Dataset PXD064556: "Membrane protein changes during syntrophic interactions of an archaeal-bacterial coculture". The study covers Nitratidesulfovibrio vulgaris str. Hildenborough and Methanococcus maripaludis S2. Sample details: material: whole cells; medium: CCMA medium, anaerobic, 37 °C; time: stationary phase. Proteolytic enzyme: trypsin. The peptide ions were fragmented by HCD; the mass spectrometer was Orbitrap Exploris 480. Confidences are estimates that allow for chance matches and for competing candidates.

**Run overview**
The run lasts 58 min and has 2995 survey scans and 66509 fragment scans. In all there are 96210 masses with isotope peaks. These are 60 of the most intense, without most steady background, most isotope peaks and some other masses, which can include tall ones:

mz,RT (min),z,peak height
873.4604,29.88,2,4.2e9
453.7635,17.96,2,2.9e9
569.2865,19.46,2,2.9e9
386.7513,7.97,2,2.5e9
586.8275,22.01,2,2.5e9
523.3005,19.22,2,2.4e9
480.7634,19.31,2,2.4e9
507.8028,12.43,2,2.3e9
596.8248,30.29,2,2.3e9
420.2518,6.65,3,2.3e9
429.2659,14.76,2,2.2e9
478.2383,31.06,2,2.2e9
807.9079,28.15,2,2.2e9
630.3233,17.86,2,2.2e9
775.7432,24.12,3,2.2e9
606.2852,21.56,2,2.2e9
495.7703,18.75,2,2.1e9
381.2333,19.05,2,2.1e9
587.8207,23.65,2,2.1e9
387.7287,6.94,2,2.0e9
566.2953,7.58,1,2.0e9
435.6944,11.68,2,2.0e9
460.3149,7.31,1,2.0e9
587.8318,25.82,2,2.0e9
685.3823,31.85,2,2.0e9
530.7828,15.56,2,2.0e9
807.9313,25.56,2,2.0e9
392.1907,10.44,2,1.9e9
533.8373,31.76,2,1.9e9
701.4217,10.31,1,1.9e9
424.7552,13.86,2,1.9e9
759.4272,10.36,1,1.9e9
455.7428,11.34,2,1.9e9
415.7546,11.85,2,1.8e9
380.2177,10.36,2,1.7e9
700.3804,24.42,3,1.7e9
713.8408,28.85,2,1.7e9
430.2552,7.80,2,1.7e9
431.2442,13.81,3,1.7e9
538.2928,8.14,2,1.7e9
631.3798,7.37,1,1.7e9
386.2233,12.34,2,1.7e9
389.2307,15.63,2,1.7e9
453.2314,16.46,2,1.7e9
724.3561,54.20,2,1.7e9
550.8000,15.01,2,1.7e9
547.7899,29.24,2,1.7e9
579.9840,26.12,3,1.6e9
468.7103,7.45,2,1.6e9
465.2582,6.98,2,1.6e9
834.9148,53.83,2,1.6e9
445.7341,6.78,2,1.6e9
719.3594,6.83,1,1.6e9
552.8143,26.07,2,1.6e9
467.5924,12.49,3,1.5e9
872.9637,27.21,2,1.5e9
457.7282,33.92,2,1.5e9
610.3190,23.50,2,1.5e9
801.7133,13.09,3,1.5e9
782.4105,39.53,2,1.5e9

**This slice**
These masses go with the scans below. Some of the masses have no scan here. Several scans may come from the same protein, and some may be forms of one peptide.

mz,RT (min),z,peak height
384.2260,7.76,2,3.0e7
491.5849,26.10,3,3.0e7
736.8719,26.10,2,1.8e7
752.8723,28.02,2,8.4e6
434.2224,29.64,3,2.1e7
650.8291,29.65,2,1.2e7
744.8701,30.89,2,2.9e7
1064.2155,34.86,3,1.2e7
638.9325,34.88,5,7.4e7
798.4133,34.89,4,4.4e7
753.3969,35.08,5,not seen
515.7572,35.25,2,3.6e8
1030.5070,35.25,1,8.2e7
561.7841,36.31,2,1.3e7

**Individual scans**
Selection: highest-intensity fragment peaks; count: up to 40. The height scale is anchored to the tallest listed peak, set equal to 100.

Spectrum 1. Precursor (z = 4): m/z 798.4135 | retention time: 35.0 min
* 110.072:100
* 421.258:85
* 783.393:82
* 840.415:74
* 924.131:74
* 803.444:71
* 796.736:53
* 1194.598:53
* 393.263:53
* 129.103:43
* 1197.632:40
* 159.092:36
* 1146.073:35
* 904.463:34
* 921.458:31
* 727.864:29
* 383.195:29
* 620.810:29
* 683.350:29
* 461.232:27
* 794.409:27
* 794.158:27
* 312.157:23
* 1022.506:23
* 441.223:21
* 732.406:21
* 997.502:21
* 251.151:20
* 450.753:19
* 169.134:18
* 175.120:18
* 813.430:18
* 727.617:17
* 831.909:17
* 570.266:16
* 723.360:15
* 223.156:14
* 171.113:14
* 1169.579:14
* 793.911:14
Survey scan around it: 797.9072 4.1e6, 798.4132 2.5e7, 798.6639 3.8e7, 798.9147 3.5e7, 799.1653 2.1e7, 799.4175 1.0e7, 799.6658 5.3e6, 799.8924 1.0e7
Peptide candidates:
#1 AVLHPVDAPPAEWKNPLDAFTHTLEHER (very high, 99%)
Peak labels:
| m/z | ion |
|---|---|
| 110.072 | imm H |
| 421.258 | b4 |
| 783.393 | y13^2+ |
| 840.415 | y14^2+ |
| 924.131 | y24^3+ |
| 803.444 | b8 |
| 796.736 | y20^3+ |
| 1194.598 | y20^2+ |
| 393.263 | a4 |
| 1197.632 | b12 |
| 159.092 | imm W |
| 1146.073 | y19^2+ |
| 904.463 | y15^2+ |
| 921.458 | y7 |
| 727.864 | y25^4+ 13C |
| 383.195 | internal PVDA |
| 620.810 | y10^2+ |
| 683.350 | y5 |
| 461.232 | y7^2+ |
| 794.409 | prec-NH3^4+ 13C |
| 794.158 | prec-NH3^4+ |
| 312.157 | internal PVD |
| 1022.506 | y8 |
| 441.223 | y3 |
| 732.406 | b7 |
| 997.502 | y16^2+ |
| 251.151 | internal LH |
| 450.753 | b9^2+ |
| 175.120 | y1 |
| 813.430 | b15^2+ |
| 727.617 | y25^4+ |
| 570.266 | y4 |
| 223.156 | internal LH-CO |
| 171.113 | b2 |
| 1169.579 | y9 |
| 793.911 | prec-H2O^4+ |

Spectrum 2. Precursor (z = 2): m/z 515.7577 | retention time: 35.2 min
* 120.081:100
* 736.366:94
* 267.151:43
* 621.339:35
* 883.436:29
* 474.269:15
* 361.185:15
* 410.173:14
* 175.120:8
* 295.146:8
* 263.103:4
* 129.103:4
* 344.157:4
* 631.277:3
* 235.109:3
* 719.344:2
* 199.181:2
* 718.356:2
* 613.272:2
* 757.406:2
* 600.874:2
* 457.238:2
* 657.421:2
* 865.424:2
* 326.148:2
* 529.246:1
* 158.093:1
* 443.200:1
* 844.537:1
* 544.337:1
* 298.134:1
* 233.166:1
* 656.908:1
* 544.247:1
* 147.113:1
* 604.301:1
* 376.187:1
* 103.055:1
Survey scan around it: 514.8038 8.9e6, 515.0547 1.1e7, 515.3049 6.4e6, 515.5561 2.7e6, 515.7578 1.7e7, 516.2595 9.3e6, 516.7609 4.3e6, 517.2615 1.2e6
Peptide candidates:
#1 FFDFIGER (very high, 99%)
Peak labels:
| m/z | ion |
|---|---|
| 120.081 | imm F |
| 736.366 | y6 |
| 267.151 | a2 |
| 621.339 | y5 |
| 883.436 | y7 |
| 474.269 | y4 |
| 361.185 | y3 |
| 410.173 | b3 |
| 175.120 | y1 |
| 295.146 | b2 |
| 263.103 | internal FD |
| 344.157 | y3-NH3 |
| 235.109 | internal FD-CO |
| 719.344 | y6-NH3 |
| 718.356 | y6-H2O |
| 457.238 | y4-NH3 |
| 865.424 | y7-H2O |
| 158.093 | y1-NH3 |
| 376.187 | internal DFI |

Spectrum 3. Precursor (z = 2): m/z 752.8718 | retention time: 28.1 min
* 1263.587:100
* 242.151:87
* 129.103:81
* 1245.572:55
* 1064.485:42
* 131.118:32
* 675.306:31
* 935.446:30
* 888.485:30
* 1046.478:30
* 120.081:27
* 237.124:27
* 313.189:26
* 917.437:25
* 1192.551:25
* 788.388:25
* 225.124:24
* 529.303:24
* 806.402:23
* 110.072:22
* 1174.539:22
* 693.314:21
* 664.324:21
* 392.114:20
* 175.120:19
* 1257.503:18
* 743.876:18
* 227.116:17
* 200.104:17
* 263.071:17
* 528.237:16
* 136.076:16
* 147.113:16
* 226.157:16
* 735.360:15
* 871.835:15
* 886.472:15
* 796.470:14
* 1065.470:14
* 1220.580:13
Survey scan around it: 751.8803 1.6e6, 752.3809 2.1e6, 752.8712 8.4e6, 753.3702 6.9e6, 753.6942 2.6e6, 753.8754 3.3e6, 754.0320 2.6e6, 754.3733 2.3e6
Peptide candidates:
#1 IQAQEELFH[+15.9949]AM[+15.9949]R (moderate, 70%)
Peak labels:
| m/z | ion |
|---|---|
| 1263.587 | y10 |
| 242.151 | b2 |
| 1245.572 | y10-H2O |
| 1064.485 | y8 |
| 935.446 | y7 |
| 1046.478 | y8-H2O |
| 120.081 | imm F |
| 313.189 | b3 |
| 917.437 | y7-H2O |
| 1192.551 | y9 |
| 225.124 | b2-NH3 |
| 806.402 | y6 |
| 110.072 | imm H |
| 1174.539 | y9-H2O |
| 693.314 | y5 |
| 175.120 | y1 |
| 200.104 | internal QA |
| 528.237 | y4-H2O |

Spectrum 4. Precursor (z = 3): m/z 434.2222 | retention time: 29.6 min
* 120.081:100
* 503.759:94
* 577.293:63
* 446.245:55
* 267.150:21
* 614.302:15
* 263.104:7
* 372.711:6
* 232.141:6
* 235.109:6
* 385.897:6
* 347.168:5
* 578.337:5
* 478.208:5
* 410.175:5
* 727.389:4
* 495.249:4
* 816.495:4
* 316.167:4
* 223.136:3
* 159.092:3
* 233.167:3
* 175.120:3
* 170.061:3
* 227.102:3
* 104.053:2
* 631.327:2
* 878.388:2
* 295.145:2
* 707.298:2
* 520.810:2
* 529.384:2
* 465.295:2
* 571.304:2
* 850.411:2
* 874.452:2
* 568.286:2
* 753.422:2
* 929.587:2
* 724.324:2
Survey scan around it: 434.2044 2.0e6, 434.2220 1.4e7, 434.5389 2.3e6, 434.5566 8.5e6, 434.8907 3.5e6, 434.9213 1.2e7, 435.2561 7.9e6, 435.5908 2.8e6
Against scan 2, the neutral mass is about 270.14 Da heavier. Recurring here: scan 2's b2, b3 and y1. Moved by the same mass: that scan's y3 to 631.327 (y6 here).
Peptide candidates:
#1 FFDFIGERGGR (very high, 99%)
Peak labels:
| m/z | ion |
|---|---|
| 120.081 | imm F |
| 503.759 | y9^2+ |
| 577.293 | y10^2+ |
| 446.245 | y8^2+ |
| 267.150 | a2 |
| 614.302 | y6-NH3 |
| 263.104 | internal FD |
| 372.711 | y7^2+ |
| 232.141 | y2 |
| 235.109 | internal FD-CO |
| 410.175 | b3 |
| 727.389 | y7-NH3 |
| 495.249 | y9-NH3^2+ |
| 316.167 | y6^2+ |
| 223.136 | y4^2+ |
| 175.120 | y1 |
| 631.327 | y6 |
| 295.145 | b2 |
| 874.452 | y8-NH3 |
| 568.286 | y10-H2O^2+ |
Probable co-eluting peptide: WVHWDVMDGR (3+, m/z 434.20): y3 347.168, y4 478.208, b5 724.324, y7 878.388

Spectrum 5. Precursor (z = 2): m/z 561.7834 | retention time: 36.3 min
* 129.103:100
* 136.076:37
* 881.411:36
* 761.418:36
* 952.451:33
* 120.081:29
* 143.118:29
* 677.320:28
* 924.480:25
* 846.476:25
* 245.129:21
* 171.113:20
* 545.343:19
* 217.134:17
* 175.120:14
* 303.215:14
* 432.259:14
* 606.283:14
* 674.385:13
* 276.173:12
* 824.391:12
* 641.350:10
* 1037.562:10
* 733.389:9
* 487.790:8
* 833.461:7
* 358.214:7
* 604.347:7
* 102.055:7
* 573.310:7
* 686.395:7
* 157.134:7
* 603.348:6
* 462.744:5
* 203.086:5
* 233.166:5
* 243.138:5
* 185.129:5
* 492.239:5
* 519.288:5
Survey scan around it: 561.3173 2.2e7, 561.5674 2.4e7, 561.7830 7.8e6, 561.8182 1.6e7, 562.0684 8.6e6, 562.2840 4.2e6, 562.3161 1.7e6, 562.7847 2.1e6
Peptide candidates:
#1 GLAGFANWMR (very high, 99%)
Peak labels:
| m/z | ion |
|---|---|
| 881.411 | y7 |
| 952.451 | y8 |
| 120.081 | imm F |
| 143.118 | a2 |
| 677.320 | y5 |
| 171.113 | b2 |
| 175.120 | y1 |
| 606.283 | y4 |
| 824.391 | y6 |
| 492.239 | y3 |
Probable co-eluting peptide: KMALELFKPFIYSELEKR (4+, m/z 561.32): y2 303.215, y3 432.259, y4 545.343, b5 573.310, y5 674.385, b6 686.395, y6 761.418, b7 833.461, y7 924.480, y8 1037.562

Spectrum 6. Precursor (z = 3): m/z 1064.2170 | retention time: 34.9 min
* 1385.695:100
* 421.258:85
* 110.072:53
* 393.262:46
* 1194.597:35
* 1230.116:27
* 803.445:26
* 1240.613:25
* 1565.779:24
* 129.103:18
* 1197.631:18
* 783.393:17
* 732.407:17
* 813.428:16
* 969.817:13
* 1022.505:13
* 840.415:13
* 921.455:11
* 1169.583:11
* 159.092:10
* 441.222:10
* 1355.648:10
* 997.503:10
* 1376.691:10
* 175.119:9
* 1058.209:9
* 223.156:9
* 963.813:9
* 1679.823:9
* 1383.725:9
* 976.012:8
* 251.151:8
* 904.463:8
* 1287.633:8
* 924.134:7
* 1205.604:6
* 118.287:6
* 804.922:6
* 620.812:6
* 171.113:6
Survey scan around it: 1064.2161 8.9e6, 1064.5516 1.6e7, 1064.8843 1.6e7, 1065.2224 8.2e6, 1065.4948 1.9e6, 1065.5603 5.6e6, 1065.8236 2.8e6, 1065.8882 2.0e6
Same neutral mass as scan 1, in a different charge state and at about the same time. Shared peaks include scan 1's y8, y9, y10^2+, y13^2+, y14^2+, y15^2+, y16^2+ and y20^2+.
Peptide candidates:
#1 AVLHPVDAPPAEWKNPLDAFTHTLEHER (very high, 99%)
Peak labels:
| m/z | ion |
|---|---|
| 1385.695 | y24^2+ |
| 421.258 | b4 |
| 110.072 | imm H |
| 393.262 | a4 |
| 1194.597 | y20^2+ |
| 1230.116 | y21^2+ |
| 803.445 | b8 |
| 1240.613 | y10 |
| 1565.779 | y13 |
| 1197.631 | b12 |
| 783.393 | y13^2+ |
| 732.407 | b7 |
| 813.428 | b15^2+ |
| 969.817 | y25^3+ |
| 1022.505 | y8 |
| 840.415 | y14^2+ |
| 921.455 | y7 |
| 1169.583 | y9 |
| 159.092 | imm W |
| 441.222 | y3 |
| 1355.648 | y11 |
| 997.503 | y16^2+ |
| 1376.691 | y24-H2O^2+ |
| 175.119 | y1 |
| 1058.209 | prec-H2O^3+ |
| 223.156 | internal LH-CO |
| 1679.823 | y14 |
| 1383.725 | b13 |
| 976.012 | b18^2+ |
| 251.151 | internal LH |
| 904.463 | y15^2+ |
| 1287.633 | y22^2+ |
| 804.922 | b15-NH3^2+ |
| 620.812 | y10^2+ |
| 171.113 | b2 |

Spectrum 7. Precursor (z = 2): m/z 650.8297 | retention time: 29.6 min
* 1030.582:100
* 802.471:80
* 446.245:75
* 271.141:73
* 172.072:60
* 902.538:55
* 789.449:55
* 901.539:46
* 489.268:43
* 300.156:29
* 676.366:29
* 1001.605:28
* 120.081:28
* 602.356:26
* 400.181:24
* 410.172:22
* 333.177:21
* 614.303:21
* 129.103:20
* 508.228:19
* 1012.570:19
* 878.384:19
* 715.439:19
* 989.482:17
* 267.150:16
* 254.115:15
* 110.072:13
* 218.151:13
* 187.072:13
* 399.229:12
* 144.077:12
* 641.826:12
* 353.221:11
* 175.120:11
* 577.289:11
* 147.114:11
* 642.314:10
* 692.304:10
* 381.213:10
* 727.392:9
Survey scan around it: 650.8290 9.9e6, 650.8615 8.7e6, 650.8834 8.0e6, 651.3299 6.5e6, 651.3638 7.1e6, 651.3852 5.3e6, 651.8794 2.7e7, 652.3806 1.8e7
The same neutral mass as scan 4, in a different charge state and at about the same time. Recurring here: that scan's b3, y1, y8^2+ and y10^2+.
Peptide candidates:
#1 FFDFIGERGGR (high, 90%)
Peak labels:
| m/z | ion |
|---|---|
| 446.245 | y8^2+ |
| 300.156 | internal IGE |
| 120.081 | imm F |
| 410.172 | b3 |
| 614.303 | y6-NH3 |
| 989.482 | y9-NH3 |
| 267.150 | a2 |
| 641.826 | prec-H2O^2+ |
| 175.120 | y1 |
| 577.289 | y10^2+ |
| 642.314 | prec-NH3^2+ |
| 727.392 | y7-NH3 |
Probable co-eluting peptide: NGVEVSLLGVDAK (2+, m/z 650.86): y1 147.114, b2 172.072, y2 218.151, b3 271.141, y3 333.177, b4 400.181, y5 489.268, y7 715.439, y8 802.471, y9 901.539, y10 1030.582

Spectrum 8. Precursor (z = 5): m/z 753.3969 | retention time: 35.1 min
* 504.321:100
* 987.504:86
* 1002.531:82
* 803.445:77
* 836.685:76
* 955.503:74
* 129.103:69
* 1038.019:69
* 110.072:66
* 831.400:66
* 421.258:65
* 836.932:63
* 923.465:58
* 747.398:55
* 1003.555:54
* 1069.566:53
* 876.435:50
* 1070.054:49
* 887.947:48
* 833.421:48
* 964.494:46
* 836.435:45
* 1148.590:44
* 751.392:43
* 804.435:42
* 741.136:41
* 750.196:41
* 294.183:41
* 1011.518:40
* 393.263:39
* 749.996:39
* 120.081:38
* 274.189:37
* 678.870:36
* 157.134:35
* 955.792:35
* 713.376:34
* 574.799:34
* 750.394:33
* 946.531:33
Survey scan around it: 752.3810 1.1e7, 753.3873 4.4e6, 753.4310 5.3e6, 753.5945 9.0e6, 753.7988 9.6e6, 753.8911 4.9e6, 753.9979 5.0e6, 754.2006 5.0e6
Peptide candidates:
#1 AVLHPVDAPPAEWKNPLDAFTHTLEH[+15.9949]ERLVTSR (very low, 25%)
#2 AVLHPVDAPPAEWKNPLDAFTH[+15.9949]TLEHERLVTSR (very low, 5%)
Too few site-determining ions to place the modification firmly.
Peak labels (best match):
| m/z | ion |
|---|---|
| 987.504 | y25^3+ |
| 1002.531 | b19-H2O^2+ |
| 803.445 | b8 |
| 110.072 | imm H |
| 421.258 | b4 |
| 747.398 | y12^2+ |
| 1069.566 | y18^2+ |
| 964.494 | y16^2+ |
| 751.392 | y19^3+ |
| 804.435 | b15-H2O^2+ |
| 750.196 | prec-NH3^5+ 13C |
| 1011.518 | b19^2+ |
| 393.263 | a4 |
| 749.996 | prec-NH3^5+ |
| 120.081 | imm F |
| 678.870 | y11^2+ |
| 713.376 | y18^3+ |
| 750.394 | prec-NH3^5+ 13C2 |

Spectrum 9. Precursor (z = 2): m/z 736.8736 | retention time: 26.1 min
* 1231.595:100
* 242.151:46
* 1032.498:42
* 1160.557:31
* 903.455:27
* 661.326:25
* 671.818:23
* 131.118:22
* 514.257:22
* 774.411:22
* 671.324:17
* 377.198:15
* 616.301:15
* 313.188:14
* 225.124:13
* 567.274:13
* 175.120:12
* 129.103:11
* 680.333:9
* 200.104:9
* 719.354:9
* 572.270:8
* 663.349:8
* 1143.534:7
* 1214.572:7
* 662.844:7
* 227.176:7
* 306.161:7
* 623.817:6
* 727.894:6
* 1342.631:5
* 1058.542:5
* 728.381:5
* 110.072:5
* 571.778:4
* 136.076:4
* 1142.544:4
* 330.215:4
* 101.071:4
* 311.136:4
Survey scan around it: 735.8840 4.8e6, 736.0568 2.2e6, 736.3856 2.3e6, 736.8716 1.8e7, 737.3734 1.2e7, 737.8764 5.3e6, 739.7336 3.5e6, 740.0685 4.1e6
Peptide candidates:
#1 IQAQEELFHAMR (very high, 99%)
Peak labels:
| m/z | ion |
|---|---|
| 1231.595 | y10 |
| 242.151 | b2 |
| 1032.498 | y8 |
| 1160.557 | y9 |
| 903.455 | y7 |
| 661.326 | y5 |
| 671.818 | y11-NH3^2+ |
| 514.257 | y4 |
| 774.411 | y6 |
| 671.324 | y11-H2O^2+ |
| 377.198 | y3 |
| 616.301 | y10^2+ |
| 313.188 | b3 |
| 225.124 | b2-NH3 |
| 175.120 | y1 |
| 680.333 | y11^2+ |
| 200.104 | internal QA |
| 572.270 | y9-NH3^2+ |
| 1143.534 | y9-NH3 |
| 1214.572 | y10-NH3 |
| 306.161 | y2 |
| 1342.631 | y11-NH3 |
| 110.072 | imm H |
| 571.778 | y9-H2O^2+ |
| 1142.544 | y9-H2O |
| 101.071 | imm Q |

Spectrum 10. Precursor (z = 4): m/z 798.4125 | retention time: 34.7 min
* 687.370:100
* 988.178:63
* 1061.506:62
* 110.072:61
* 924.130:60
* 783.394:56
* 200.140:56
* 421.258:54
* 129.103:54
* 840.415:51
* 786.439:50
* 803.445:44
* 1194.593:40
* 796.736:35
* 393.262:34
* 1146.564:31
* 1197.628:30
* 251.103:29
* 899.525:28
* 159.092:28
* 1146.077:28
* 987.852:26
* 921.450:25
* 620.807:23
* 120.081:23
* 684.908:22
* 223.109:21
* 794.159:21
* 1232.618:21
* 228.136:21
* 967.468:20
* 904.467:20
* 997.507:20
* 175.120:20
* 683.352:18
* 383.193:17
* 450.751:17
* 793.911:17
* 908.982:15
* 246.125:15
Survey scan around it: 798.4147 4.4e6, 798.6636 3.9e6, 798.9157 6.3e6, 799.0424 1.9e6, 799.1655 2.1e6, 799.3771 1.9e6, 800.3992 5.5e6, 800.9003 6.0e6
The same precursor as scan 1 and at about the same time. The peaks in common include that scan's y13^2+, y14^2+, y15^2+, y16^2+, y19^2+, y20^2+, y20^3+ and y24^3+.
Peptide candidates:
#1 AVLHPVDAPPAEWKNPLDAFTHTLEHER (high, 90%)
Peak labels:
| m/z | ion |
|---|---|
| 110.072 | imm H |
| 924.130 | y24^3+ |
| 783.394 | y13^2+ |
| 421.258 | b4 |
| 840.415 | y14^2+ |
| 803.445 | b8 |
| 1194.593 | y20^2+ |
| 796.736 | y20^3+ |
| 393.262 | a4 |
| 1197.628 | b12 |
| 159.092 | imm W |
| 1146.077 | y19^2+ |
| 921.450 | y7 |
| 620.807 | y10^2+ |
| 120.081 | imm F |
| 794.159 | prec-NH3^4+ |
| 904.467 | y15^2+ |
| 997.507 | y16^2+ |
| 175.120 | y1 |
| 683.352 | y5 |
| 383.193 | internal PVDA |
| 450.751 | b9^2+ |
| 793.911 | prec-H2O^4+ |

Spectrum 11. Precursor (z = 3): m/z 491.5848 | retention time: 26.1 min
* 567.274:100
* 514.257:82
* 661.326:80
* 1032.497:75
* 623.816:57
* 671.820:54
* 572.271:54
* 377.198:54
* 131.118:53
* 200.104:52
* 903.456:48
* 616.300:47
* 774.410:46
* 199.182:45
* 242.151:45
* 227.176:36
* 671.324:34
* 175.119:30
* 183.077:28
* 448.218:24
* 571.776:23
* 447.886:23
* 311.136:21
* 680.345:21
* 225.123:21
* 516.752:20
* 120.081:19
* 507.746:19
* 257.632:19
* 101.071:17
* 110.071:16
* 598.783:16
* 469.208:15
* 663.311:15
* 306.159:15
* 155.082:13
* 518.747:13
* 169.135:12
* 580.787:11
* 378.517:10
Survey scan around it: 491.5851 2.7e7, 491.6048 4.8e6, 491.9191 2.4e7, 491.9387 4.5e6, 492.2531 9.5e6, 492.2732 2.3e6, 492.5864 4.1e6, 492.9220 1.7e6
Same neutral mass as scan 9, at another charge and at about the same time. Recurring here: scan 9's y2, y3, y4, y5, y6, y7, y8 and y10^2+.
Peptide candidates:
#1 IQAQEELFHAMR (very high, 99%)
Peak labels:
| m/z | ion |
|---|---|
| 514.257 | y4 |
| 661.326 | y5 |
| 1032.497 | y8 |
| 671.820 | y11-NH3^2+ |
| 572.271 | y9-NH3^2+ |
| 377.198 | y3 |
| 200.104 | internal QA |
| 903.456 | y7 |
| 616.300 | y10^2+ |
| 774.410 | y6 |
| 242.151 | b2 |
| 671.324 | y11-H2O^2+ |
| 175.119 | y1 |
| 571.776 | y9-H2O^2+ |
| 225.123 | b2-NH3 |
| 516.752 | y8^2+ |
| 120.081 | imm F |
| 507.746 | y8-H2O^2+ |
| 257.632 | y4^2+ |
| 101.071 | imm Q |
| 110.071 | imm H |
| 306.159 | y2 |
| 580.787 | y9^2+ |

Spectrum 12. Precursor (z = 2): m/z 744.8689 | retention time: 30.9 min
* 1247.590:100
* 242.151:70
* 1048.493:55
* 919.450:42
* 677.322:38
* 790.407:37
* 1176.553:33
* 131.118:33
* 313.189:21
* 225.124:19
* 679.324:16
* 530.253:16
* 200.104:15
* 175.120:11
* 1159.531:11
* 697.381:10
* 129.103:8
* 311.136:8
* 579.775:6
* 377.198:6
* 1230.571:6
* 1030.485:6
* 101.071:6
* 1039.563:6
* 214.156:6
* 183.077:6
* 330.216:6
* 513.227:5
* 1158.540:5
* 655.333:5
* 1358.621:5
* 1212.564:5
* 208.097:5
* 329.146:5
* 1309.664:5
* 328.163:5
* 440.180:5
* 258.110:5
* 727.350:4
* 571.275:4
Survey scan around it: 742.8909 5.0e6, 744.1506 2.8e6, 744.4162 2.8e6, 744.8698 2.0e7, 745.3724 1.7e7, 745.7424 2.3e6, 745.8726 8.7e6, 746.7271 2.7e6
Against scan 9, this peptide measures about 15.99 Da heavier. Shared peaks include scan 9's b2, b3 and y1. Shifted by that mass: scan 9's y4 to 530.253, y5 to 677.322, y6 to 790.407, y7 to 919.450, y8 to 1048.493.
Peptide candidates:
#1 IQAQEELFHAM[+15.9949]R (very high, 98%)
Peak labels:
| m/z | ion |
|---|---|
| 1247.590 | y10 |
| 242.151 | b2 |
| 1048.493 | y8 |
| 919.450 | y7 |
| 677.322 | y5 |
| 790.407 | y6 |
| 1176.553 | y9 |
| 313.189 | b3 |
| 225.124 | b2-NH3 |
| 679.324 | y11-H2O^2+ |
| 530.253 | y4 |
| 200.104 | internal QA |
| 175.120 | y1 |
| 1159.531 | y9-NH3 |
| 311.136 | internal AQE-H2O |
| 579.775 | y9-H2O^2+ |
| 1230.571 | y10-NH3 |
| 1030.485 | y8-H2O |
| 101.071 | imm Q |
| 214.156 | a2 |
| 513.227 | y4-NH3 |
| 1158.540 | y9-H2O |
| 1358.621 | y11-NH3 |
| 329.146 | internal AQE |
| 328.163 | internal QAQ |
| 258.110 | internal QE |

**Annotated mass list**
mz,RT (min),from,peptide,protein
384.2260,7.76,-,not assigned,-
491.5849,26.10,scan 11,IQAQEELFHAMR,Ferritin (Q72BR6)
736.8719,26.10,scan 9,IQAQEELFHAMR,Ferritin (Q72BR6)
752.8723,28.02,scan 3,IQAQEELFH[+15.9949]AM[+15.9949]R (uncertain),"Ferritin (Q72BR6), if the peptide is right"
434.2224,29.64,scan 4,FFDFIGERGGR,Ferritin (Q72BR6)
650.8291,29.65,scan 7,FFDFIGERGGR,Ferritin (Q72BR6)
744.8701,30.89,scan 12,IQAQEELFHAM[+15.9949]R,Ferritin (Q72BR6)
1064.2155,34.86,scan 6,AVLHPVDAPPAEWKNPLDAFTHTLEHER,Ferritin (Q72BR6)
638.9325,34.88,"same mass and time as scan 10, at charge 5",AVLHPVDAPPAEWKNPLDAFTHTLEHER,Ferritin (Q72BR6)
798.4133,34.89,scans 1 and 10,AVLHPVDAPPAEWKNPLDAFTHTLEHER,Ferritin (Q72BR6)
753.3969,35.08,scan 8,AVLHPVDAPPAEWKNPLDAFTHTLEH[+15.9949]ERLVTSR (only a guess),"Ferritin (Q72BR6), if the peptide is right"
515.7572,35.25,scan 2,FFDFIGER,Ferritin (Q72BR6)
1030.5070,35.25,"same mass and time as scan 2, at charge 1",FFDFIGER,Ferritin (Q72BR6)
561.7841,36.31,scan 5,GLAGFANWMR,Ferritin (Q72BR6)

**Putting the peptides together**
- Scans 1, 2, 4, 5, 6, 7, 9, 10, 11 and 12: 5 peptides of Ferritin (DVU_1568, Q72BR6, Nitratidesulfovibrio vulgaris). These scans cover residues 35-95 of its 169 residues. Scans 3 and 8 may belong here too.